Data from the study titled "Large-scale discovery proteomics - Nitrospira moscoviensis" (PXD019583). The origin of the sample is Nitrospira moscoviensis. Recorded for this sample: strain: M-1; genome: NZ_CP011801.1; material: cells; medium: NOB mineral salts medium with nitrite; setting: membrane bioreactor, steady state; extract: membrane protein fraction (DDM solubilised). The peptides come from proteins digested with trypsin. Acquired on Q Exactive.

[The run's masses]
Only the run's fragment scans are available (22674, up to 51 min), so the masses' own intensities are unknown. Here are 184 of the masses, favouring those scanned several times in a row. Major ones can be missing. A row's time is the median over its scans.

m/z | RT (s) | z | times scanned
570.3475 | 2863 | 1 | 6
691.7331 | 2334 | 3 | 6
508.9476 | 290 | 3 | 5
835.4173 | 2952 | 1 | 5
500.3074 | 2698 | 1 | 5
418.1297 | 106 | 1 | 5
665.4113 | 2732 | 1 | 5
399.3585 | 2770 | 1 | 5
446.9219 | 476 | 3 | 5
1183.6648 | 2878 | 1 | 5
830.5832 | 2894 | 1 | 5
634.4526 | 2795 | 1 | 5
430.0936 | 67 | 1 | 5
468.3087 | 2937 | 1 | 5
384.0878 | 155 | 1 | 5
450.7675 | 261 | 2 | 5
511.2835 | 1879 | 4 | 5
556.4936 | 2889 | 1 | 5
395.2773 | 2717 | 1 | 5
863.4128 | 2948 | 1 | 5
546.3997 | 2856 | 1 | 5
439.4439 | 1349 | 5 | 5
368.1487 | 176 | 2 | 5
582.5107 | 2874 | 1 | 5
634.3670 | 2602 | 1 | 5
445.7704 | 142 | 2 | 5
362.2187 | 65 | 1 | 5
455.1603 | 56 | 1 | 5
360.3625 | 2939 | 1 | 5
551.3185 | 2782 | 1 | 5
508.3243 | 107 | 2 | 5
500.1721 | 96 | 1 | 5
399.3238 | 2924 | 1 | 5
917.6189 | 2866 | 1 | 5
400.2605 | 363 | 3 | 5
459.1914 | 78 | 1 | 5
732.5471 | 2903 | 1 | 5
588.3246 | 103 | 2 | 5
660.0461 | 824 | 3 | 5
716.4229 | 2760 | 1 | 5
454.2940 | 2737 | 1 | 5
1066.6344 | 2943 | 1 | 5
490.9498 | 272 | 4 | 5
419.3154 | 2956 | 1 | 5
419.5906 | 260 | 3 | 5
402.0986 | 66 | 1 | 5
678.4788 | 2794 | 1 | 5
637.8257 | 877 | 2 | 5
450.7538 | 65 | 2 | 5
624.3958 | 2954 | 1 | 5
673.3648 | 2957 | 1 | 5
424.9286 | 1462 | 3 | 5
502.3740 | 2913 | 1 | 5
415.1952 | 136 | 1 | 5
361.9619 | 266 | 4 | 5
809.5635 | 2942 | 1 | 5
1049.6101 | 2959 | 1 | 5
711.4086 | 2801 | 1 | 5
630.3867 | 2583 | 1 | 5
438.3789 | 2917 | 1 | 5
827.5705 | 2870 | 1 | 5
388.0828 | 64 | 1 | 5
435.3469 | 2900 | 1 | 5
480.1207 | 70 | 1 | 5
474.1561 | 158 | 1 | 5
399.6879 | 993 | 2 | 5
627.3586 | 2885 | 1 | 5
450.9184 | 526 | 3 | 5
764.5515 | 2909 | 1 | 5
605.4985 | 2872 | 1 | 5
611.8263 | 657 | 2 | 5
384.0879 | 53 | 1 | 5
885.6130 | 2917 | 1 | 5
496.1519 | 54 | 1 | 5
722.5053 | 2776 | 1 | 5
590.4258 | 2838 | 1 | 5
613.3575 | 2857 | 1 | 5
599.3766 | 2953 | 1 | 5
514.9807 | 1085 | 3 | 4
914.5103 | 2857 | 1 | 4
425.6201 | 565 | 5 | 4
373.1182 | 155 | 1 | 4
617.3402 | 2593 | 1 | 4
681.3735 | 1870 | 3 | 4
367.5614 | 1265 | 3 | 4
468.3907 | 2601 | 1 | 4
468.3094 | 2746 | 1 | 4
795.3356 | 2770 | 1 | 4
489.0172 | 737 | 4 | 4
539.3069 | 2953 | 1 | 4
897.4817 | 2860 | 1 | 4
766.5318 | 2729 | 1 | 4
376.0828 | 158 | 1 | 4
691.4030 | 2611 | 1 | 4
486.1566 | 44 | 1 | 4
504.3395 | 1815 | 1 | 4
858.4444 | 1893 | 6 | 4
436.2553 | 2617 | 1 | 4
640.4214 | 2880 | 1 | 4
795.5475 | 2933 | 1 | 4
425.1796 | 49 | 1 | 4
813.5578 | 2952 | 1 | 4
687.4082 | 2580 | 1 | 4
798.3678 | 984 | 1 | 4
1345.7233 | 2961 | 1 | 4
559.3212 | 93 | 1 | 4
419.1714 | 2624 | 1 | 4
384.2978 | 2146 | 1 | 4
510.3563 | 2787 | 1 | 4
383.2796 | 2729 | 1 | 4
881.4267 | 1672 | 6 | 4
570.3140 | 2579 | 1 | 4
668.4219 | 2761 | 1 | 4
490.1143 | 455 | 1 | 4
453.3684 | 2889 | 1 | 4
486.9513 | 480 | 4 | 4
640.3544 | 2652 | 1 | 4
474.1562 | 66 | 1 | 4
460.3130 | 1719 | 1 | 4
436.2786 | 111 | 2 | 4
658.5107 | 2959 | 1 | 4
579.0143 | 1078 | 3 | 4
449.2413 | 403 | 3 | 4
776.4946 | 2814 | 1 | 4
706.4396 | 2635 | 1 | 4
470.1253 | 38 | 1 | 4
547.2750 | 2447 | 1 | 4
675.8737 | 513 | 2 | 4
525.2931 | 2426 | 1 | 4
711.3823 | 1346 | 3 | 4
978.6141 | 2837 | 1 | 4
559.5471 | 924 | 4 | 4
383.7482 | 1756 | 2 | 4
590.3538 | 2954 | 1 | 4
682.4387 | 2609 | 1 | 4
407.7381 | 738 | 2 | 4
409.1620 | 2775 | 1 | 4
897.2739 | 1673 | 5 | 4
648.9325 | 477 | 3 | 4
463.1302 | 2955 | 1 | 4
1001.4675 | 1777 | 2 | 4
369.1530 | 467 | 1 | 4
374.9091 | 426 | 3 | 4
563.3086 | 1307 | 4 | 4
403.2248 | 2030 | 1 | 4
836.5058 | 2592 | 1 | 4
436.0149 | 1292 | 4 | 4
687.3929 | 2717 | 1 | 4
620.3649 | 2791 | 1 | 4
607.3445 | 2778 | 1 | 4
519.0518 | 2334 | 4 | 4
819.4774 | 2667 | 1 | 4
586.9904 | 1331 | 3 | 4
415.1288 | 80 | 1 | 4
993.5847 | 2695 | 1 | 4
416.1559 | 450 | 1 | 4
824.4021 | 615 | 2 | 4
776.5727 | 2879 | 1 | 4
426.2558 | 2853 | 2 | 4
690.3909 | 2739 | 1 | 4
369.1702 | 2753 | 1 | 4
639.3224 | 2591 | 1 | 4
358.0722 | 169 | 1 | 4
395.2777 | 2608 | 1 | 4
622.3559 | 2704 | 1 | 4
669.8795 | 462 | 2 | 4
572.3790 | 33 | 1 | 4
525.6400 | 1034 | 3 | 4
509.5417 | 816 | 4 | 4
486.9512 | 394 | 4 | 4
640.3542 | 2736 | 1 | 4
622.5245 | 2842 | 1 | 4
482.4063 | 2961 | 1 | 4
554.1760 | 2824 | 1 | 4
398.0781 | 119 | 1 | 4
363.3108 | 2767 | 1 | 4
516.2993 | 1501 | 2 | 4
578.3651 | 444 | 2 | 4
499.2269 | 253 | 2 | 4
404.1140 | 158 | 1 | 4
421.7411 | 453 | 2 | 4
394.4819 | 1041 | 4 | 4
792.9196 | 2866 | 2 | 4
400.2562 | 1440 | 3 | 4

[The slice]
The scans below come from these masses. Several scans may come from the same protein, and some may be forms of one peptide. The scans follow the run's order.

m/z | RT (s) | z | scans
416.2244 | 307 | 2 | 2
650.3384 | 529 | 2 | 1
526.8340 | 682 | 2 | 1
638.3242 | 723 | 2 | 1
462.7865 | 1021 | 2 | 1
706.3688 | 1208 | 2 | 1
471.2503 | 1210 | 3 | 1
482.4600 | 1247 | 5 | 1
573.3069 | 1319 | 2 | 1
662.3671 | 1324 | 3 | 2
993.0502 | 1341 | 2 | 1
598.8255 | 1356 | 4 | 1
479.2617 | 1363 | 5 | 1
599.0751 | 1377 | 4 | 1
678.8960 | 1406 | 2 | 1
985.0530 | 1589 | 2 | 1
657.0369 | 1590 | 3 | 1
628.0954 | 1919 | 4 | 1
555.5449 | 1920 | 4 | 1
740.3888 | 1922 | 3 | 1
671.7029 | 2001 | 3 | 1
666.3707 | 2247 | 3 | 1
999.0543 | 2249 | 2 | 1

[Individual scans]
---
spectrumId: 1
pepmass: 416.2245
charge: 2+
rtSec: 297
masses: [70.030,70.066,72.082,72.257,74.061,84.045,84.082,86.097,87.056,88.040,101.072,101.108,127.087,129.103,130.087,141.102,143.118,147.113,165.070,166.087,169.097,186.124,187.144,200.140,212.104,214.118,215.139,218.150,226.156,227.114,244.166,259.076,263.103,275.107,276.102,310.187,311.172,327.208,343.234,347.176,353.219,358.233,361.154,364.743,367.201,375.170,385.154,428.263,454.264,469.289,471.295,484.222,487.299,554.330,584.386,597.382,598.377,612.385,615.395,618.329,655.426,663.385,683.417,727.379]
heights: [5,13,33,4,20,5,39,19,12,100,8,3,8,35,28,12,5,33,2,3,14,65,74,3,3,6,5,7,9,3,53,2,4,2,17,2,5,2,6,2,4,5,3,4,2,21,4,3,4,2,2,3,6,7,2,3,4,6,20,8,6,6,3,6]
Leading candidate: NVM[+15.9949]QVPK
Estimated probability: 99%
Source protein: Large ribosomal subunit protein uL5 (rplE, A0A0K2G9J7)
Marked peaks: immonium P (70.07), immonium V (72.08), immonium Q-NH3 (84.05), immonium K-NH3 (84.08), a(1) (87.06), immonium Q (101.07), immonium K (101.11), y(1)-H2O (129.10), y(1)-NH3 (130.09), y(1) (147.11), a(2) (186.12), b(2) (214.12), y(2)-H2O (226.16), y(2) (244.17), y(3) (343.23), b(3) (361.15), VM[+15.9949]Q internal (375.17), y(4)-NH3 (454.26), y(4) (471.30), y(5)-CH4SO (554.33), y(5) (618.33)

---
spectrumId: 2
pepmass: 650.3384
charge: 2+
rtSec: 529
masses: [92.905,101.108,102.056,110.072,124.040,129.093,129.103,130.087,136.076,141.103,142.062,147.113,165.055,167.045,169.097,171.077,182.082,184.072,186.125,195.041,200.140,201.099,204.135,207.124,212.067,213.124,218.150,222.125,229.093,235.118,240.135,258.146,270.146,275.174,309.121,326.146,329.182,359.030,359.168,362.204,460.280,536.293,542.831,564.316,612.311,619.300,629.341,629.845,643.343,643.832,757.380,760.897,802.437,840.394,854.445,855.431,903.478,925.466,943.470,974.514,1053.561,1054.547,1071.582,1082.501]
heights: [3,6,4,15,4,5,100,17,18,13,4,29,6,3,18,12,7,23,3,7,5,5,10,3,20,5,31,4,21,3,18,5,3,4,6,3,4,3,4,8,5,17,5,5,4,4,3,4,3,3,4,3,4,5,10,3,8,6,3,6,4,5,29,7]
Leading candidate: NNPATARDIEAK
Estimated probability: 99%
Source protein: Protein RecA (recA, A0A0K2GE94)
Marked peaks: immonium K (101.11), immonium E (102.06), y(1)-H2O (129.10), y(1)-NH3 (130.09), y(1) (147.11), y(2)-H2O (200.14), a(2) (201.10), b(2)-NH3 (212.07), y(2) (218.15), b(2) (229.09), PAT internal (270.15), b(3)-NH3 (309.12), b(3) (326.15), y(3)-H2O (329.18), y(4) (460.28), y(10)²⁺ (536.29), PATARD internal (612.31), y(7) (802.44), b(8) (840.39), y(8) (903.48), y(9) (974.51), y(10)-H2O (1053.56), y(10)-NH3 (1054.55), y(10) (1071.58)

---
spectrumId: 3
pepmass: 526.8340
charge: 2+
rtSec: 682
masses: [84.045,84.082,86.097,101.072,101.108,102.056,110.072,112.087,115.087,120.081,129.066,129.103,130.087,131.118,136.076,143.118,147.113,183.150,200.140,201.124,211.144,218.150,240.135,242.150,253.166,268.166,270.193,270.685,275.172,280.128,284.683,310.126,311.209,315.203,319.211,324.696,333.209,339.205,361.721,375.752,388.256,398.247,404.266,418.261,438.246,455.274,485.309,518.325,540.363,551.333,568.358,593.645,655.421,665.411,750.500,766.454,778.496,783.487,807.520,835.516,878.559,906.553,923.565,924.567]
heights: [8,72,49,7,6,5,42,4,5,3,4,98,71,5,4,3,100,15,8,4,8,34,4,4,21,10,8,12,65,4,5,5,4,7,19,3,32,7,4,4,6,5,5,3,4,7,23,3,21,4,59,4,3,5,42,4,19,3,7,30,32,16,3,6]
Leading candidate: LRQGLPIGAK
Estimated probability: 99%
Source protein: Large ribosomal subunit protein uL5 (rplE, A0A0K2G9J7)
Marked peaks: immonium Q-NH3 (84.05), immonium K-NH3 (84.08), immonium L/I (86.10), immonium Q (101.07), immonium K (101.11), immonium R-NH3 (112.09), GA internal (129.07), y(1)-H2O (129.10), y(1)-NH3 (130.09), y(1) (147.11), LP-CO internal (183.15), y(2)-H2O (200.14), y(2)-NH3 (201.12), LP internal (211.14), y(2) (218.15), IGA internal (242.15), b(2)-NH3 (253.17), GLP internal (268.17), b(2) (270.19), y(3) (275.17), b(5)²⁺ (284.68), b(6)-NH3²⁺ (324.70), b(6)²⁺ (333.21), PIGA internal (339.21), y(4) (388.26), b(3) (398.25), b(8)²⁺ (418.26), b(4)-NH3 (438.25), b(4) (455.27), y(5) (485.31), precursor-NH3²⁺ (518.33), a(5) (540.36), b(5)-NH3 (551.33), b(5) (568.36), y(7) (655.42), b(6) (665.41), a(7) (750.50), y(8)-NH3 (766.45), b(7) (778.50), a(8) (807.52), b(8) (835.52), a(9) (878.56), b(9) (906.55)

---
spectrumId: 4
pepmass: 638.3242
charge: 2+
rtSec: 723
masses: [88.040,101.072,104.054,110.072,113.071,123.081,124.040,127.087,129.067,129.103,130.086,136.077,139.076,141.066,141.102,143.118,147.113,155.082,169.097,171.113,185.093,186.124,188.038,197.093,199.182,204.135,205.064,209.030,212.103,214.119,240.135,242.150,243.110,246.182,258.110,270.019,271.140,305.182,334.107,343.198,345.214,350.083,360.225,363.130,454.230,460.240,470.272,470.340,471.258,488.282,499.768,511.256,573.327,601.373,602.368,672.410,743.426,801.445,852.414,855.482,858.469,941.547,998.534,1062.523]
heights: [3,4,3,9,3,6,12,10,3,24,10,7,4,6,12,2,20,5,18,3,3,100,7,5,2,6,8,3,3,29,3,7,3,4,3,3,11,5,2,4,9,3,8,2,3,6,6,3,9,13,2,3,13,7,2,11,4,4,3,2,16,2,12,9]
Leading candidate: NVGM[+15.9949]GEAIQNVK
Estimated probability: 99%
Source protein: Large ribosomal subunit protein uL5 (rplE, A0A0K2G9J7)
Marked peaks: immonium Q (101.07), immonium M (104.05), y(1)-H2O (129.10), y(1)-NH3 (130.09), y(1) (147.11), a(2) (186.12), b(2)-NH3 (197.09), GM[+15.9949] internal (205.06), b(2) (214.12), IQ internal (242.15), QN internal (243.11), y(2) (246.18), GEA internal (258.11), b(3) (271.14), M[+15.9949]GE internal (334.11), y(3)-NH3 (343.20), y(3) (360.23), y(4)-H2O (470.27), y(4)-NH3 (471.26), y(4) (488.28), y(5) (601.37), y(6) (672.41), y(7) (801.45), y(8) (858.47), y(10)-CH4SO (998.53), y(10) (1062.52)

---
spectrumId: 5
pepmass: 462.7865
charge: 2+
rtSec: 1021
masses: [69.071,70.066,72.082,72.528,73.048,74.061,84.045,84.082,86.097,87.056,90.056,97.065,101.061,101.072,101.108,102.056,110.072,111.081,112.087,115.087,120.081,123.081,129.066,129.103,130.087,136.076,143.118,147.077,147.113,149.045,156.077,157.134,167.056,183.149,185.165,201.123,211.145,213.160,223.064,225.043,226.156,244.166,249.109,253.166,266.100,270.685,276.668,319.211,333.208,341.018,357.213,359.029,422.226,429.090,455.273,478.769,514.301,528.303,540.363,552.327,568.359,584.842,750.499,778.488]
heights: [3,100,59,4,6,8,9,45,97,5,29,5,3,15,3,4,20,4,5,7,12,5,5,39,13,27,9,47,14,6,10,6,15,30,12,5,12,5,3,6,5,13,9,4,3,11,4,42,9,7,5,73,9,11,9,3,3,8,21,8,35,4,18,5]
Against scan 3, the neutral mass is about 128.09 Da lighter. Recurring here: that scan's b(4), b(5), b(6)²⁺ and b(7). Moved by the same mass: scan 3's y(2) to 90.06 (y(1) here), y(3) to 147.08 (y(2) here), y(5) to 357.21 (y(4) here).
Leading candidate: LRQGLPIGA
Estimated probability: 98%
Source protein: Large ribosomal subunit protein uL5 (rplE, A0A0K2G9J7)
Marked peaks: immonium P (70.07), immonium Q-NH3 (84.05), immonium L/I (86.10), y(1) (90.06), immonium Q (101.07), immonium R-NH3 (112.09), y(2)-H2O (129.07), y(2) (147.08), b(2)-NH3 (253.17), b(6)²⁺ (333.21), y(4) (357.21), b(4) (455.27), a(5) (540.36), b(5) (568.36), a(7) (750.50), b(7) (778.49)

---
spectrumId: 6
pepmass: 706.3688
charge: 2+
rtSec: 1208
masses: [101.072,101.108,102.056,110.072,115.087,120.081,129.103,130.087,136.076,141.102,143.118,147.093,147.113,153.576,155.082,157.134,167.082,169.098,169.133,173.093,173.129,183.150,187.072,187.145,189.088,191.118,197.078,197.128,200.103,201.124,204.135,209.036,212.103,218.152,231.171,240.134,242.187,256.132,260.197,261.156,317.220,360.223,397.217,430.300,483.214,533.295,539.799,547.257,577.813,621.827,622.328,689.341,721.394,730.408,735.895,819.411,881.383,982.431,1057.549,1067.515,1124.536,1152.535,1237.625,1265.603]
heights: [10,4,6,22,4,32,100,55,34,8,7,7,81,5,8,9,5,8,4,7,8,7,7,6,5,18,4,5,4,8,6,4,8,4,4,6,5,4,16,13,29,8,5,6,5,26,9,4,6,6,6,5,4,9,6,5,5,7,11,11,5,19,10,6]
Leading candidate: AFDGRGNYTLGLK
Estimated probability: 99%
Source protein: Large ribosomal subunit protein uL5 (rplE, A0A0K2G9J7)
Marked peaks: immonium K (101.11), immonium F (120.08), y(1)-H2O (129.10), y(1)-NH3 (130.09), immonium Y (136.08), y(1) (147.11), a(2) (191.12), y(2) (260.20), y(3) (317.22), y(4) (430.30), b(9)-NH3²⁺ (483.21), y(10)²⁺ (539.80), b(5) (547.26), b(8) (881.38), b(9) (982.43), a(11) (1124.54), b(11) (1152.54), a(12) (1237.63), b(12) (1265.60)

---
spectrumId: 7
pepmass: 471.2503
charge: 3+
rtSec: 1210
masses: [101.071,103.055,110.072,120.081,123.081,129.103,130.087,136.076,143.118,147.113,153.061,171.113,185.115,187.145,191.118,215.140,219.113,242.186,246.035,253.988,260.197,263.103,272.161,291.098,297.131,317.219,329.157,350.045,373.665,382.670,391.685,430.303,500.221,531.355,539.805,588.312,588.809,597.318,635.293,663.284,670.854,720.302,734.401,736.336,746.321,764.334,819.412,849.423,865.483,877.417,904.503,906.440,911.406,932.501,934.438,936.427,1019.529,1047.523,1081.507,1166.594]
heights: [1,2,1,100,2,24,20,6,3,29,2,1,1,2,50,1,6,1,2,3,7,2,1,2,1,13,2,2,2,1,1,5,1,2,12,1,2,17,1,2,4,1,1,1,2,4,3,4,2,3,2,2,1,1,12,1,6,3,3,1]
Same neutral mass as scan 6, in a different charge state and at about the same time. The peaks in common include that scan's y(1), y(2), y(3), y(4) and y(10)²⁺.
Leading candidate: AFDGRGNYTLGLK
Estimated probability: 99%
Source protein: Large ribosomal subunit protein uL5 (rplE, A0A0K2G9J7)
Marked peaks: immonium F (120.08), y(1)-H2O (129.10), y(1)-NH3 (130.09), immonium Y (136.08), LG-CO internal (143.12), y(1) (147.11), LG internal (171.11), TL-CO internal (187.15), a(2) (191.12), TL internal (215.14), b(2) (219.11), y(2)-H2O (242.19), y(2) (260.20), FD internal (263.10), TLG internal (272.16), y(3) (317.22), DGR internal (329.16), y(4) (430.30), y(5) (531.36), y(10)²⁺ (539.81), y(11)-H2O²⁺ (588.31), y(11)-NH3²⁺ (588.81), y(11)²⁺ (597.32), y(12)²⁺ (670.85), y(8) (865.48)

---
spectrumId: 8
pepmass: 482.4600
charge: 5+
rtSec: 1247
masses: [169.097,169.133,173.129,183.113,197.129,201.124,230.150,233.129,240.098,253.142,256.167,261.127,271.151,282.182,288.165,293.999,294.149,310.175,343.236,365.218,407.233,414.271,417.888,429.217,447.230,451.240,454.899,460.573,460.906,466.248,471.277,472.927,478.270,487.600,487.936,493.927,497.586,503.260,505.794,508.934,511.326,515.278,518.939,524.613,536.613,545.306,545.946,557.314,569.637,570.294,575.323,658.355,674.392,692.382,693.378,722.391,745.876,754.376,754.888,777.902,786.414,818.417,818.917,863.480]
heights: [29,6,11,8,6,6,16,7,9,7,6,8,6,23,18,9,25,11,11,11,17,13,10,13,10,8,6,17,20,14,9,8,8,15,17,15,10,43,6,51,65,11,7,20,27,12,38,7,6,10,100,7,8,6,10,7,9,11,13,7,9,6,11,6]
Leading candidate: FRPRLRDM[+15.9949]YQQQVVPALM[+15.9949]K
Estimated probability: 99%
Source protein: Large ribosomal subunit protein uL5 (rplE, A0A0K2G9J7)
Marked peaks: y(2)-CH4SO (230.15), y(5)-CH4SO²⁺ (256.17), PAL internal (282.18), y(5)²⁺ (288.17), y(2) (294.15), y(3)-CH4SO (343.24), y(3) (407.23), y(4)-CH4SO (414.27), b(9)³⁺ (417.89), PALM[+15.9949] internal (429.22), b(10)³⁺ (460.57), b(10)³⁺ 13C (460.91), b(7)²⁺ (471.28), y(4) (478.27), b(11)³⁺ (503.26), y(5)-CH4SO (511.33), b(12)³⁺ (545.95), y(5) (575.32), y(6) (674.39), b(11)-NH3²⁺ (745.88), b(12)²⁺ (818.42), b(12)²⁺ 13C (818.92)

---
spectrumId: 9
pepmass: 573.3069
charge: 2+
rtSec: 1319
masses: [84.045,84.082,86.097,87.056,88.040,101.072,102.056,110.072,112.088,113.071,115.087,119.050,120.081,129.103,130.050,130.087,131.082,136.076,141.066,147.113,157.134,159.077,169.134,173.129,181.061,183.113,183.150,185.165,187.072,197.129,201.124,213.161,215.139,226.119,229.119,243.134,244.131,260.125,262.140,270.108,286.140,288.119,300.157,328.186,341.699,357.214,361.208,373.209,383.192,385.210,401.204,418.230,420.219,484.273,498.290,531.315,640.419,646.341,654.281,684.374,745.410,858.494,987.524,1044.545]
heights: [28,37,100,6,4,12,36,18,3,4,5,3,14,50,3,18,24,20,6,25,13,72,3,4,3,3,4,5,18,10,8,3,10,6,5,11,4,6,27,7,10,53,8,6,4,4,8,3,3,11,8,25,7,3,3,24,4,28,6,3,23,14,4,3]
Leading candidate: TGELVDLGVDK
Estimated probability: 99%
Source protein: Protein RecA (recA, A0A0K2GE94)
Marked peaks: immonium E-H2O (84.05), immonium K-NH3 (84.08), immonium L/I (86.10), immonium D (88.04), immonium E (102.06), y(1)-H2O (129.10), y(1)-NH3 (130.09), a(2) (131.08), b(2)-H2O (141.07), y(1) (147.11), b(2) (159.08), LV-CO internal (185.17), GE internal (187.07), DL-CO internal (201.12), LV internal (213.16), EL-CO internal (215.14), DL internal (229.12), EL internal (243.13), y(2)-H2O (244.13), a(3) (260.13), y(2) (262.14), b(3)-H2O (270.11), DLG internal (286.14), b(3) (288.12), GEL internal (300.16), LVD internal (328.19), y(3) (361.21), y(7)²⁺ (373.21), b(4)-H2O (383.19), VDLG internal (385.21), b(4) (401.20), y(4) (418.23), y(5) (531.32), y(6) (646.34), y(7) (745.41), y(8) (858.49)

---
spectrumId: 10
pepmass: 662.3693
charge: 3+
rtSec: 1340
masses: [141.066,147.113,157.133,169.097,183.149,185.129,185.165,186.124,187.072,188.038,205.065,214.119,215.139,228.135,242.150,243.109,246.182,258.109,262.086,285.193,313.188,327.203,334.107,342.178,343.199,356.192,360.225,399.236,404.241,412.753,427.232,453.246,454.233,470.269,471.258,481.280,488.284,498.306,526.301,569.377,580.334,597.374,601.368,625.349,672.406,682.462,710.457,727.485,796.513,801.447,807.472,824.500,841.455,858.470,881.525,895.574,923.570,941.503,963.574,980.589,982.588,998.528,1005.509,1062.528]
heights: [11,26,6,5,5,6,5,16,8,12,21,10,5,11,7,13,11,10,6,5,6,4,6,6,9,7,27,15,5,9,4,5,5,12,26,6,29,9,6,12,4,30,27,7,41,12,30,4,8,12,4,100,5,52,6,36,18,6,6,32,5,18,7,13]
Against scan 4, this peptide measures about 709.45 Da heavier. Recurring here: that scan's y(2), y(3), y(4), y(5), y(6), y(7), y(8) and y(10). Moved by the same mass: that scan's b(2) to 923.57 (b(8) here), b(3) to 980.59 (b(9) here).
Leading candidate: LERVVLNVGM[+15.9949]GEAIQNVK
Estimated probability: 99%
Source protein: Large ribosomal subunit protein uL5 (rplE, A0A0K2G9J7)
Marked peaks: y(1) (147.11), AI-CO internal (157.13), AI internal (185.13), NV-CO internal (186.12), GE internal (187.07), GM[+15.9949] internal (205.07), NV internal (214.12), a(2) (215.14), LN internal (228.14), IQ internal (242.15), QN internal (243.11), y(2) (246.18), GEA internal (258.11), GM[+15.9949]G internal (262.09), AIQ internal (313.19), VLN internal (327.20), M[+15.9949]GE internal (334.11), QNV internal (342.18), y(3)-NH3 (343.20), IQN internal (356.19), y(3) (360.23), b(3) (399.24), b(7)-NH3²⁺ (404.24), b(7)²⁺ (412.75), AIQN internal (427.23), y(4)-NH3 (471.26), b(4)-NH3 (481.28), y(4) (488.28), b(4) (498.31), a(5) (569.38), b(5) (597.37), y(5) (601.37), y(6) (672.41), a(6) (682.46), b(6) (710.46), y(7) (801.45), b(7)-NH3 (807.47), b(7) (824.50), y(8) (858.47), a(8) (895.57), b(8) (923.57), y(9)-CH4SO (941.50), b(9) (980.59), y(10)-CH4SO (998.53), y(9) (1005.51), y(10) (1062.53)

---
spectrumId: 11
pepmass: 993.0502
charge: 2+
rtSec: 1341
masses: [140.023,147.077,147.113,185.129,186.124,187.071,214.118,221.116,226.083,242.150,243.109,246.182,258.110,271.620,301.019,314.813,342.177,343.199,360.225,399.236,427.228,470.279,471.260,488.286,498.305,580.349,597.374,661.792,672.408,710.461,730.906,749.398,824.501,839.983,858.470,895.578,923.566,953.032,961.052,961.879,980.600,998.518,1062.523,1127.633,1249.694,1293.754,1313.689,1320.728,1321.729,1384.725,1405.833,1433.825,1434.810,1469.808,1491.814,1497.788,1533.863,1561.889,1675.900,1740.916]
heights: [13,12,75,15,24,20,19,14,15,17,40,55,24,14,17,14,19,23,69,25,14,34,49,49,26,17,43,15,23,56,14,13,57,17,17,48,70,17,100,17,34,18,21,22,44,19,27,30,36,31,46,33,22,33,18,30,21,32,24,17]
Same neutral mass as scan 10, in a different charge state and at about the same time. Recurring here: scan 10's b(9), y(1), y(2), y(3), y(4), y(6), y(8) and y(10).
Leading candidate: LERVVLNVGM[+15.9949]GEAIQNVK
Estimated probability: 99%
Source protein: Large ribosomal subunit protein uL5 (rplE, A0A0K2G9J7)
Marked peaks: y(1) (147.11), AI internal (185.13), NV-CO internal (186.12), GE internal (187.07), NV internal (214.12), IQ internal (242.15), QN internal (243.11), y(2) (246.18), GEA internal (258.11), QNV internal (342.18), y(3)-NH3 (343.20), y(3) (360.23), b(3) (399.24), AIQN internal (427.23), y(4)-NH3 (471.26), y(4) (488.29), b(4) (498.31), b(5)-NH3 (580.35), b(5) (597.37), y(6) (672.41), b(6) (710.46), b(7) (824.50), y(8) (858.47), a(8) (895.58), b(8) (923.57), precursor-CH4SO²⁺ (961.05), b(9) (980.60), y(10) (1062.52), b(10) (1127.63), b(12)-CH4SO (1249.69), b(12) (1313.69), b(13)-CH4SO (1320.73), b(13)-CH4SO 13C (1321.73), b(13) (1384.73)

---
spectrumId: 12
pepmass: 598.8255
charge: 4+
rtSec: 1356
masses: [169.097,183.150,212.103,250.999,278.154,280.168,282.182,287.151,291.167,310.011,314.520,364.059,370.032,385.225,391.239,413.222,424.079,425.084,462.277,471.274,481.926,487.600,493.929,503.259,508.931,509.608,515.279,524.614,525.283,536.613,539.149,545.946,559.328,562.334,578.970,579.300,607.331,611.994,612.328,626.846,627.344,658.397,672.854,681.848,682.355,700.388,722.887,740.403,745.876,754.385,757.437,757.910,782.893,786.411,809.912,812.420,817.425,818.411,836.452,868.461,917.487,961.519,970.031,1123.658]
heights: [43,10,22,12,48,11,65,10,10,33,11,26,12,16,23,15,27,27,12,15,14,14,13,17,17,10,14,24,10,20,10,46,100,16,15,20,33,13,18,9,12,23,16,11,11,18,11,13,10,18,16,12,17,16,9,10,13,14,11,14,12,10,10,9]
Against scan 8, this peptide measures about 15.99 Da lighter. Shared peaks include scan 8's b(7)²⁺, b(11)³⁺, b(12)²⁺ and b(12)³⁺. Moved by the same mass, divided by the ion's charge: scan 8's y(2) to 278.15, y(3) to 391.24, y(4) to 462.28, y(5) to 559.33, y(5)²⁺ to 280.17.
Leading candidate: FRPRLRDM[+15.9949]YQQQVVPALMK
Estimated probability: 90%
Source protein: Large ribosomal subunit protein uL5 (rplE, A0A0K2G9J7)
Marked peaks: y(2) (278.15), y(5)²⁺ (280.17), PAL internal (282.18), b(2)-NH3 (287.15), b(7)³⁺ (314.52), y(3) (391.24), PALM internal (413.22), y(4) (462.28), b(7)²⁺ (471.27), b(11)³⁺ (503.26), b(12)³⁺ (545.95), y(5) (559.33), b(13)³⁺ (578.97), b(13)³⁺ 13C (579.30), b(14)³⁺ (611.99), b(14)³⁺ 13C (612.33), y(6) (658.40), b(10)-NH3²⁺ (681.85), b(10)-NH3²⁺ 13C (682.36), b(11)-NH3²⁺ (745.88), b(11)²⁺ (754.39), b(12)²⁺ (818.41), b(14)²⁺ (917.49)

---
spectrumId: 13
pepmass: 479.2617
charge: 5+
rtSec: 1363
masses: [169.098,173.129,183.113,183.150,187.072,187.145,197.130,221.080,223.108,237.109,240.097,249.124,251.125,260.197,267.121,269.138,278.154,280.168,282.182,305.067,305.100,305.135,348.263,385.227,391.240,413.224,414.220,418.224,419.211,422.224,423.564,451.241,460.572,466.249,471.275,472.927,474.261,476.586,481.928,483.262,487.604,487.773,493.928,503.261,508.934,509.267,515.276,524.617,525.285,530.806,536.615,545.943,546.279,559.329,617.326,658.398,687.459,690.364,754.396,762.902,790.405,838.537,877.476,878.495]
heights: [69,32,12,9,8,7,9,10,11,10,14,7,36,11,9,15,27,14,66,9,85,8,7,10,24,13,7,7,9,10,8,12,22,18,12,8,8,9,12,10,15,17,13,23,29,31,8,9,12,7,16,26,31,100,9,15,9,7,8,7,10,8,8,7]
Same neutral mass as scan 12, at another charge and at about the same time. Shared peaks include that scan's b(11)²⁺, b(11)³⁺, b(12)³⁺, y(2), y(3), y(5), y(5)²⁺ and y(6).
Leading candidate: FRPRLRDM[+15.9949]YQQQVVPALMK
Estimated probability: 90%
Source protein: Large ribosomal subunit protein uL5 (rplE, A0A0K2G9J7)
Marked peaks: y(2) (278.15), y(5)²⁺ (280.17), PAL internal (282.18), y(3) (391.24), PALM internal (413.22), b(10)³⁺ (460.57), b(7)²⁺ (471.28), b(11)³⁺ (503.26), b(12)³⁺ (545.94), b(12)³⁺ 13C (546.28), y(5) (559.33), b(9)-H2O²⁺ (617.33), y(6) (658.40), b(10)²⁺ (690.36), b(11)²⁺ (754.40)

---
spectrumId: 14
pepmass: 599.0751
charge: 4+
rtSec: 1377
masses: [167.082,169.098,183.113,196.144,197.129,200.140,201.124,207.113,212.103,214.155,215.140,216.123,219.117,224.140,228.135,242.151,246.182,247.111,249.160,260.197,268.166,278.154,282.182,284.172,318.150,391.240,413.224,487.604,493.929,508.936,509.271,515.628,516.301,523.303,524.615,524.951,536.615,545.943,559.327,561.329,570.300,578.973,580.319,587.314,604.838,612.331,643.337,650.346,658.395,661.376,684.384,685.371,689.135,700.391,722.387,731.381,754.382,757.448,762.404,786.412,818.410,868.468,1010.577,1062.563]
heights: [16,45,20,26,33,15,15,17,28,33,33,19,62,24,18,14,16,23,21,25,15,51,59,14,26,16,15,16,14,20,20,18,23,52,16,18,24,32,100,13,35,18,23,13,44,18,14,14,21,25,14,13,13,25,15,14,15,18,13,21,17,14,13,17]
Leading candidate: FRPRLRDM[+15.9949]YQQQVVPALMK with an M+1 precursor
Estimated probability: 70%
Source protein: Large ribosomal subunit protein uL5 (rplE, A0A0K2G9J7), if the peptide is right
Marked peaks: b(5)³⁺ (224.14), y(2) (278.15), y(3) (391.24), b(12)³⁺ (545.94), y(5) (559.33), b(13)³⁺ (578.97), y(6) (658.40), b(11)²⁺ (754.38), b(12)²⁺ (818.41)

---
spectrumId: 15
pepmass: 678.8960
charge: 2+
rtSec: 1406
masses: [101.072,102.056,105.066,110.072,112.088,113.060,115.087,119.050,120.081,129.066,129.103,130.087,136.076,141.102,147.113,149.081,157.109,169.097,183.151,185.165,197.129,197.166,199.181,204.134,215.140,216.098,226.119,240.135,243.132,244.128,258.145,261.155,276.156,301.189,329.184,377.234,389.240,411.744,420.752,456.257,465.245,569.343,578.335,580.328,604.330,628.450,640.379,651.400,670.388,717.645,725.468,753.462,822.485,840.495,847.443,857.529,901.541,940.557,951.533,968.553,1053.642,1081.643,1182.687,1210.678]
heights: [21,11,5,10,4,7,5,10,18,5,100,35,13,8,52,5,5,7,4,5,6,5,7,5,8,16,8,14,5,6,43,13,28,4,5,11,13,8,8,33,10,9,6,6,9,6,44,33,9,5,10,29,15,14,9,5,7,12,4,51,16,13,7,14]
Leading candidate: RALDLALSQIEK
Estimated probability: 99%
Source protein: Protein RecA (recA, A0A0K2GE94)
Marked peaks: immonium Q (101.07), immonium E (102.06), immonium R-NH3 (112.09), y(1)-H2O (129.10), y(1)-NH3 (130.09), y(1) (147.11), IE-CO internal (215.14), SQ internal (216.10), IE internal (243.13), y(2)-H2O (258.15), y(2) (276.16), LSQ internal (329.18), b(7)²⁺ (377.23), y(3) (389.24), b(8)-H2O²⁺ (411.74), b(8)²⁺ (420.75), b(4) (456.26), b(5) (569.34), y(5) (604.33), b(6) (640.38), precursor-NH3²⁺ (670.39), a(7) (725.47), b(7) (753.46), b(8)-H2O (822.49), b(8) (840.50), y(8) (901.54), a(9) (940.56), b(9)-NH3 (951.53), b(9) (968.55), a(10) (1053.64), b(10) (1081.64), a(11) (1182.69), b(11) (1210.68)

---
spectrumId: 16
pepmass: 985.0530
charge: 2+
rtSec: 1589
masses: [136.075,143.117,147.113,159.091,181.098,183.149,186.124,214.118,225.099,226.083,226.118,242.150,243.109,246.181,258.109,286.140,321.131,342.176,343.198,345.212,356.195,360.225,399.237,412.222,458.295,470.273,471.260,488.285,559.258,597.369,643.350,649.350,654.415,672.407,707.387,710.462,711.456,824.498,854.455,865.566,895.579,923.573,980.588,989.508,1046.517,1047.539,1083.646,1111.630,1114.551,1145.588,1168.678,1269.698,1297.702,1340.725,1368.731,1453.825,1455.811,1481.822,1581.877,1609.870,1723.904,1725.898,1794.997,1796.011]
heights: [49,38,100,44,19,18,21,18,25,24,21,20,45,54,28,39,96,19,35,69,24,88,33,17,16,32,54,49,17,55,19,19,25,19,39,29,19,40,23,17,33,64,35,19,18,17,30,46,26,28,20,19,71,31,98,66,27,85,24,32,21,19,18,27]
Relative to scan 11, this peptide measures about 15.99 Da lighter. Recurring here: that scan's b(7), b(8), b(9), y(1), y(2), y(3), y(4) and y(6). Moved by the same mass: scan 11's b(10) to 1111.63, b(12) to 1297.70, b(13) to 1368.73, y(10) to 1046.52.
Leading candidate: LERVVLNVGMGEAIQNVK
Estimated probability: 99%
Source protein: Large ribosomal subunit protein uL5 (rplE, A0A0K2G9J7)
Marked peaks: y(1) (147.11), NV-CO internal (186.12), NV internal (214.12), IQ internal (242.15), QN internal (243.11), y(2) (246.18), GEA internal (258.11), QNV internal (342.18), y(3)-NH3 (343.20), IQN internal (356.20), y(3) (360.23), b(3) (399.24), y(4)-H2O (470.27), y(4)-NH3 (471.26), y(4) (488.29), b(5) (597.37), b(12)²⁺ (649.35), y(6) (672.41), b(6) (710.46), b(7) (824.50), a(8) (895.58), b(8) (923.57), b(9) (980.59), y(9) (989.51), y(10) (1046.52), b(10) (1111.63), y(11) (1145.59), a(12) (1269.70), b(12) (1297.70), b(13) (1368.73), a(14) (1453.83), b(14) (1481.82), a(15) (1581.88), b(15) (1609.87), b(16) (1723.90)

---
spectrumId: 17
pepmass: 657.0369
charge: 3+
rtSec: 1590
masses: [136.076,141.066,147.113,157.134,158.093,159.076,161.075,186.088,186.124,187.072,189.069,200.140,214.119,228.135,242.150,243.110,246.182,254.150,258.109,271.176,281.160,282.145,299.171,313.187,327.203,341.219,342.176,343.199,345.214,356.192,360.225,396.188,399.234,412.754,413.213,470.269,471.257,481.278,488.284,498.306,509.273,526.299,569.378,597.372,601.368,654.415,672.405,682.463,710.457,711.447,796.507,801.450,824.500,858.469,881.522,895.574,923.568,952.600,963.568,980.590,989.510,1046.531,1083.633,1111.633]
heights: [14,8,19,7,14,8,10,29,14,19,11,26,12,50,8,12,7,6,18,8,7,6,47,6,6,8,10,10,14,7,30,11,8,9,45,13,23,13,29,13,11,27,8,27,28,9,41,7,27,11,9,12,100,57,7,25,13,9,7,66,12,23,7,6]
Same neutral mass as scan 16, at another charge and at about the same time. Shared peaks include that scan's b(10), y(1), y(2), y(3), y(4), y(6), y(9) and y(10).
Leading candidate: LERVVLNVGMGEAIQNVK
Estimated probability: 99%
Source protein: Large ribosomal subunit protein uL5 (rplE, A0A0K2G9J7)
Marked peaks: y(1) (147.11), GE-CO internal (159.08), GM-CO internal (161.08), NV-CO internal (186.12), GE internal (187.07), GM internal (189.07), LN-CO internal (200.14), NV internal (214.12), LN internal (228.14), IQ internal (242.15), QN internal (243.11), y(2) (246.18), GEA internal (258.11), AIQ internal (313.19), VLN internal (327.20), QNV internal (342.18), y(3)-NH3 (343.20), IQN internal (356.19), y(3) (360.23), b(3) (399.23), b(7)²⁺ (412.75), y(4)-H2O (470.27), y(4)-NH3 (471.26), b(4)-NH3 (481.28), y(4) (488.28), b(4) (498.31), a(5) (569.38), b(5) (597.37), y(5) (601.37), y(6) (672.41), a(6) (682.46), b(6) (710.46), a(7) (796.51), y(7) (801.45), b(7) (824.50), y(8) (858.47), a(8) (895.57), b(8) (923.57), a(9) (952.60), b(9)-NH3 (963.57), b(9) (980.59), y(9) (989.51), y(10) (1046.53), a(10) (1083.63), b(10) (1111.63)

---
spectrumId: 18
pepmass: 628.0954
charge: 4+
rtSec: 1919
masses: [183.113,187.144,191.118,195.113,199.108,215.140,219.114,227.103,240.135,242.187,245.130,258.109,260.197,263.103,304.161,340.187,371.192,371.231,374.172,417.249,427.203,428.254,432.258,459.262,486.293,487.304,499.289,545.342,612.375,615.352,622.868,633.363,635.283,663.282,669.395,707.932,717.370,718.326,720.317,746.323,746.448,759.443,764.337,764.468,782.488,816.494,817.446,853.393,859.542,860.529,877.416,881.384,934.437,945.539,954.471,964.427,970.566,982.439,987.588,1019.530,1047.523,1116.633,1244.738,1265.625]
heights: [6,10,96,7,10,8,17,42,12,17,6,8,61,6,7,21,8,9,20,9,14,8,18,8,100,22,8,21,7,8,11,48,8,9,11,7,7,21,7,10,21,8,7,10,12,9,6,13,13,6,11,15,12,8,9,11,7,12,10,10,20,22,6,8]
Relative to scan 7, the neutral mass is about 1097.62 Da heavier. The peaks in common include that scan's b(2) and y(2). Shifted by that mass: that scan's y(1) to 1244.74 (y(10) here).
Leading candidate: AFDGRGNYTLGLKEQLIFPEIK
Estimated probability: 99%
Source protein: Large ribosomal subunit protein uL5 (rplE, A0A0K2G9J7)
Marked peaks: TL-CO internal (187.14), a(2) (191.12), PE-CO internal (199.11), TL internal (215.14), b(2) (219.11), PE internal (227.10), y(2)-H2O (242.19), FP internal (245.13), EQ internal (258.11), y(2) (260.20), FD internal (263.10), PEI internal (340.19), EQL internal (371.19), y(3)-H2O (371.23), FPE internal (374.17), GLKE internal (428.25), y(4) (486.29), LKEQ internal (499.29), y(5)-H2O (615.35), y(10)²⁺ (622.87), y(5) (633.36), b(7) (718.33), y(6) (746.45), y(13)²⁺ (764.47), a(8) (853.39), y(7) (859.54), b(8) (881.38), b(9)-H2O (964.43), y(8)-NH3 (970.57), b(9) (982.44), y(8) (987.59), y(9) (1116.63), y(10) (1244.74), b(12) (1265.63)

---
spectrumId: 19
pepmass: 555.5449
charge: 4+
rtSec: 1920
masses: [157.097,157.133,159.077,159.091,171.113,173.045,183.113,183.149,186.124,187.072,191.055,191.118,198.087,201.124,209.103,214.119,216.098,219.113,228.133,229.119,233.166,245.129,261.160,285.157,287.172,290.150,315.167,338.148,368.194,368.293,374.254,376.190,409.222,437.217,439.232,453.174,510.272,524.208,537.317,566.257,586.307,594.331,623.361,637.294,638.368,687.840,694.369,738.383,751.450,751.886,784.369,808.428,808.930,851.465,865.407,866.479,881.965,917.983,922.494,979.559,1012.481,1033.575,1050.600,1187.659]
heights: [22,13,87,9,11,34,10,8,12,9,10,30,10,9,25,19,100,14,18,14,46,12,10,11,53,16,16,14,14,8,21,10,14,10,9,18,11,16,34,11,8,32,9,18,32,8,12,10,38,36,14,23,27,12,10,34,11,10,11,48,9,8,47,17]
Leading candidate: TGGVAAFIDAEHALDLTYARK
Estimated probability: 99%
Source protein: Protein RecA (recA, A0A0K2GE94)
Marked peaks: GV internal (157.10), b(2) (159.08), VA internal (171.11), DA internal (187.07), AF-CO internal (191.12), b(3)-H2O (198.09), ID-CO internal (201.12), HA internal (209.10), GGV internal (214.12), b(3) (216.10), AF internal (219.11), GVA internal (228.13), ID internal (229.12), FI-CO internal (233.17), FI internal (261.16), GGVA internal (285.16), a(4) (287.17), AAF internal (290.15), b(4) (315.17), AEH internal (338.15), b(5)-H2O (368.19), y(3) (374.25), FID internal (376.19), HALD internal (437.22), b(6)-H2O (439.23), DAEH internal (453.17), y(4) (537.32), b(7)-H2O (586.31), y(10)²⁺ (594.33), y(5) (638.37), y(12)²⁺ (694.37), y(6) (751.45), y(13)²⁺ (751.89), y(14)²⁺ (808.43), y(14)²⁺ 13C (808.93), y(7) (866.48), y(15)²⁺ (881.97), y(8) (979.56), y(9)-NH3 (1033.58), y(9) (1050.60), y(10) (1187.66)

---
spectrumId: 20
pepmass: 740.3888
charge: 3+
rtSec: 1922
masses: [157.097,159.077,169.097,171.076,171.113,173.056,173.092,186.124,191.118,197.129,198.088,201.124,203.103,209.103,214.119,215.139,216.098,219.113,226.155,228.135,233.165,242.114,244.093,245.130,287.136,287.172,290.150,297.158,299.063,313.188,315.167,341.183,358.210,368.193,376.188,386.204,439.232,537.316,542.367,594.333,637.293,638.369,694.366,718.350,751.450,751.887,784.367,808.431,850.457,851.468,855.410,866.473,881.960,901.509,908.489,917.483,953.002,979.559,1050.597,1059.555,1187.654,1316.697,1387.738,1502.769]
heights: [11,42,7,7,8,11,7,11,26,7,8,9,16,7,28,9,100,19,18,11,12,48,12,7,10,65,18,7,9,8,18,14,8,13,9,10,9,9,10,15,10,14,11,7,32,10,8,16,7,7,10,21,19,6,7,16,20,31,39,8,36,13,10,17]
Same neutral mass as scan 19, at another charge and at about the same time. Shared peaks include scan 19's y(8), y(9), y(10), y(10)²⁺, y(12)²⁺, y(13)²⁺, y(14)²⁺ and y(15)²⁺.
Leading candidate: TGGVAAFIDAEHALDLTYARK
Estimated probability: 99%
Source protein: Protein RecA (recA, A0A0K2GE94)
Marked peaks: GV internal (157.10), b(2) (159.08), VA internal (171.11), AF-CO internal (191.12), LT-H2O internal (197.13), b(3)-H2O (198.09), HA internal (209.10), GGV internal (214.12), LT internal (215.14), b(3) (216.10), AF internal (219.11), GVA internal (228.14), a(4) (287.17), AAF internal (290.15), b(4)-H2O (297.16), b(4) (315.17), a(5) (358.21), b(5)-H2O (368.19), FID internal (376.19), b(5) (386.20), b(6)-H2O (439.23), y(4) (537.32), y(10)²⁺ (594.33), y(5) (638.37), y(12)²⁺ (694.37), y(6) (751.45), y(13)²⁺ (751.89), y(14)²⁺ (808.43), y(7) (866.47), y(15)²⁺ (881.96), y(16)²⁺ (917.48), y(17)²⁺ (953.00), y(8) (979.56), y(9) (1050.60), y(20)²⁺ (1059.56), y(10) (1187.65), y(11) (1316.70), y(12) (1387.74), y(13) (1502.77)

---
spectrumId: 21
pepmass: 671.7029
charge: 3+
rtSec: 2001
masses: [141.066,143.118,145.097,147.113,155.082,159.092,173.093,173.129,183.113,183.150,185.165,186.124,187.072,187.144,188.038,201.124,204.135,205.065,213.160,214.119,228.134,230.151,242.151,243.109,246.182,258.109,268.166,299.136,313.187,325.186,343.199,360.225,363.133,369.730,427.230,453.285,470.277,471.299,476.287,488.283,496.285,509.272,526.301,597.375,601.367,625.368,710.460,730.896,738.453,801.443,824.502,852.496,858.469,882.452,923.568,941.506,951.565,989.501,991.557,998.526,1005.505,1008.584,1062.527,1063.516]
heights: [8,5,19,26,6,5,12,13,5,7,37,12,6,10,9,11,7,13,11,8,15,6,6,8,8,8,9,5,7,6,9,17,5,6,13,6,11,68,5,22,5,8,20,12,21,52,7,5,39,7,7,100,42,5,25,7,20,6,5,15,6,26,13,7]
Against scan 10, this peptide measures about 28.00 Da heavier. Shared peaks include scan 10's y(2), y(3), y(4), y(5), y(7), y(8), y(9) and y(10). Shifted by that mass: scan 10's b(3) to 427.23, b(4) to 526.30, b(5) to 625.37, b(6) to 738.45, b(7) to 852.50.
Leading candidate: [+27.9949]-LERVVLNVGM[+15.9949]GEAIQNVK
Estimated probability: 90%
Source protein: Large ribosomal subunit protein uL5 (rplE, A0A0K2G9J7)
Marked peaks: y(1) (147.11), VL-CO internal (185.17), GE internal (187.07), GM[+15.9949] internal (205.07), VL internal (213.16), b(3)²⁺ (214.12), LN internal (228.13), IQ internal (242.15), QN internal (243.11), y(2) (246.18), GEA internal (258.11), b(5)²⁺ (313.19), y(3)-NH3 (343.20), y(3) (360.23), b(6)²⁺ (369.73), b(3) (427.23), b(8)²⁺ (476.29), y(4) (488.28), b(9)-NH3²⁺ (496.29), b(4)-NH3 (509.27), b(4) (526.30), a(5) (597.38), y(5) (601.37), b(5) (625.37), a(6) (710.46), b(6) (738.45), y(7) (801.44), a(7) (824.50), b(7) (852.50), y(8) (858.47), a(8) (923.57), y(9)-CH4SO (941.51), b(8) (951.57), b(9)-NH3 (991.56), y(10)-CH4SO (998.53), y(9) (1005.51), b(9) (1008.58), y(10) (1062.53)

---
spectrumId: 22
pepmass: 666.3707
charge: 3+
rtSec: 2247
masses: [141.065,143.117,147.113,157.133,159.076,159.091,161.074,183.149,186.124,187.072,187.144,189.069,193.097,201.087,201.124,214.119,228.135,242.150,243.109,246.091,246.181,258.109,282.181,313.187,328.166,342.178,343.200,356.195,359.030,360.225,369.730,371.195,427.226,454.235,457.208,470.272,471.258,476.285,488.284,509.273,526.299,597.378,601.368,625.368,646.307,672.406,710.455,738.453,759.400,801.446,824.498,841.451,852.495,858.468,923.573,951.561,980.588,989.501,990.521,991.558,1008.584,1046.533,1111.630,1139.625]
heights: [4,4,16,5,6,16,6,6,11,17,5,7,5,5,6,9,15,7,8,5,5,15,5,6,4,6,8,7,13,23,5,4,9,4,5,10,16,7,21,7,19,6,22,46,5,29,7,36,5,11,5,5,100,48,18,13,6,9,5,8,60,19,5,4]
Against scan 21, this peptide measures about 16.00 Da lighter. Recurring here: scan 21's b(9), y(1), y(2), y(3), y(4), y(5), y(7) and y(8). Shifted by that mass: scan 21's y(9) to 989.50, y(10) to 1046.53.
Leading candidate: [+27.9949]-LERVVLNVGMGEAIQNVK
Estimated probability: 90%
Source protein: Large ribosomal subunit protein uL5 (rplE, A0A0K2G9J7)
Marked peaks: y(1) (147.11), GE-CO internal (159.08), GM-CO internal (161.07), GE internal (187.07), GM internal (189.07), EA internal (201.09), b(3)²⁺ (214.12), LN internal (228.14), IQ internal (242.15), QN internal (243.11), GMG internal (246.09), y(2) (246.18), GEA internal (258.11), b(5)²⁺ (313.19), QNV internal (342.18), y(3)-NH3 (343.20), IQN internal (356.20), y(3) (360.23), b(6)²⁺ (369.73), GEAI internal (371.20), b(3) (427.23), y(4)-H2O (470.27), y(4)-NH3 (471.26), b(8)²⁺ (476.29), y(4) (488.28), b(4)-NH3 (509.27), b(4) (526.30), y(5) (601.37), b(5) (625.37), y(6) (672.41), a(6) (710.46), b(6) (738.45), y(7) (801.45), a(7) (824.50), b(7) (852.50), y(8) (858.47), a(8) (923.57), b(8) (951.56), a(9) (980.59), y(9) (989.50), b(9)-NH3 (991.56), b(9) (1008.58), y(10) (1046.53), a(10) (1111.63), b(10) (1139.63)

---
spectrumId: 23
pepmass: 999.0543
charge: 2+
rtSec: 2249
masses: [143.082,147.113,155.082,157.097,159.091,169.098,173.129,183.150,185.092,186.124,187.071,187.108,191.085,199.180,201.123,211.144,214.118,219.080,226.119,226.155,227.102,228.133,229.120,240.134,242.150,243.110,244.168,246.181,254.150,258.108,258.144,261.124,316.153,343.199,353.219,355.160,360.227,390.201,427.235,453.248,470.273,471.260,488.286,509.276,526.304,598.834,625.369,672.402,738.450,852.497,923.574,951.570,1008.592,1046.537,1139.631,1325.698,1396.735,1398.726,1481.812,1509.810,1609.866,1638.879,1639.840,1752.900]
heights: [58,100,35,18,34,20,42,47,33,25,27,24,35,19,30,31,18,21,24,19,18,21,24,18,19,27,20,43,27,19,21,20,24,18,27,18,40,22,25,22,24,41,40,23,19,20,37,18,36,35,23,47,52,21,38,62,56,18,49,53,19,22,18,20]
The same neutral mass as scan 22, at another charge and at about the same time. Recurring here: that scan's b(9), b(10), y(1), y(2), y(3), y(4), y(6) and y(10).
Leading candidate: [+27.9949]-LERVVLNVGMGEAIQNVK
Estimated probability: 85%
Source protein: Large ribosomal subunit protein uL5 (rplE, A0A0K2G9J7)
Marked peaks: y(1) (147.11), VG internal (157.10), NV-CO internal (186.12), GE internal (187.07), NV internal (214.12), LN internal (228.13), IQ internal (242.15), QN internal (243.11), y(2) (246.18), GEA internal (258.11), y(3)-NH3 (343.20), y(3) (360.23), b(3) (427.24), y(4)-H2O (470.27), y(4)-NH3 (471.26), y(4) (488.29), b(4)-NH3 (509.28), b(4) (526.30), b(11)²⁺ (598.83), b(5) (625.37), y(6) (672.40), b(6) (738.45), b(7) (852.50), a(8) (923.57), b(8) (951.57), b(9) (1008.59), y(10) (1046.54), b(10) (1139.63), b(12) (1325.70), b(13) (1396.74), b(14) (1509.81)

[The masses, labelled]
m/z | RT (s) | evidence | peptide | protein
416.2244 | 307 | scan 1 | NVM[+15.9949]QVPK | rplE
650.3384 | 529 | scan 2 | NNPATARDIEAK | recA
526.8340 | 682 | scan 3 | LRQGLPIGAK | rplE
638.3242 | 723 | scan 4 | NVGM[+15.9949]GEAIQNVK | rplE
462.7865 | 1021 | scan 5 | LRQGLPIGA | rplE
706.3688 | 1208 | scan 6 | AFDGRGNYTLGLK | rplE
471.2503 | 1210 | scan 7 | AFDGRGNYTLGLK | rplE
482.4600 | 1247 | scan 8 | FRPRLRDM[+15.9949]YQQQVVPALM[+15.9949]K | rplE
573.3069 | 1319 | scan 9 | TGELVDLGVDK | recA
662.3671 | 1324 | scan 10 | LERVVLNVGM[+15.9949]GEAIQNVK | rplE
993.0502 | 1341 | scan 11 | LERVVLNVGM[+15.9949]GEAIQNVK | rplE
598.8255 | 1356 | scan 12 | FRPRLRDM[+15.9949]YQQQVVPALMK | rplE
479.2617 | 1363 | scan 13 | FRPRLRDM[+15.9949]YQQQVVPALMK | rplE
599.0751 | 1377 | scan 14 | FRPRLRDM[+15.9949]YQQQVVPALMK with an M+1 precursor (uncertain) | rplE, if the peptide is right
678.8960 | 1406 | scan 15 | RALDLALSQIEK | recA
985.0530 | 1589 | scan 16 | LERVVLNVGMGEAIQNVK | rplE
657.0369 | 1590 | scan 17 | LERVVLNVGMGEAIQNVK | rplE
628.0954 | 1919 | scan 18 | AFDGRGNYTLGLKEQLIFPEIK | rplE
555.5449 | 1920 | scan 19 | TGGVAAFIDAEHALDLTYARK | recA
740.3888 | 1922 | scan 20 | TGGVAAFIDAEHALDLTYARK | recA
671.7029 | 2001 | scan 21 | [+27.9949]-LERVVLNVGM[+15.9949]GEAIQNVK | rplE
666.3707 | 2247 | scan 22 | [+27.9949]-LERVVLNVGMGEAIQNVK | rplE
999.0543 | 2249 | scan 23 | [+27.9949]-LERVVLNVGMGEAIQNVK | rplE

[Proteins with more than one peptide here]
- Scans 1, 3, 4, 5, 6, 7, 8, 10, 11, 12, 13, 16, 17, 18, 21, 22 and 23: 8 peptides of Large ribosomal subunit protein uL5 (rplE, A0A0K2G9J7). These scans cover residues 36-54, 60-84, 115-124 and 157-178 of its 215 residues. Scan 14 may belong here too.
- Scans 2, 9, 15, 19 and 20: 4 peptides of Protein RecA (recA, A0A0K2GE94). These scans cover residues 9-20, 88-108, 273-283 and 313-324 of its 357 residues.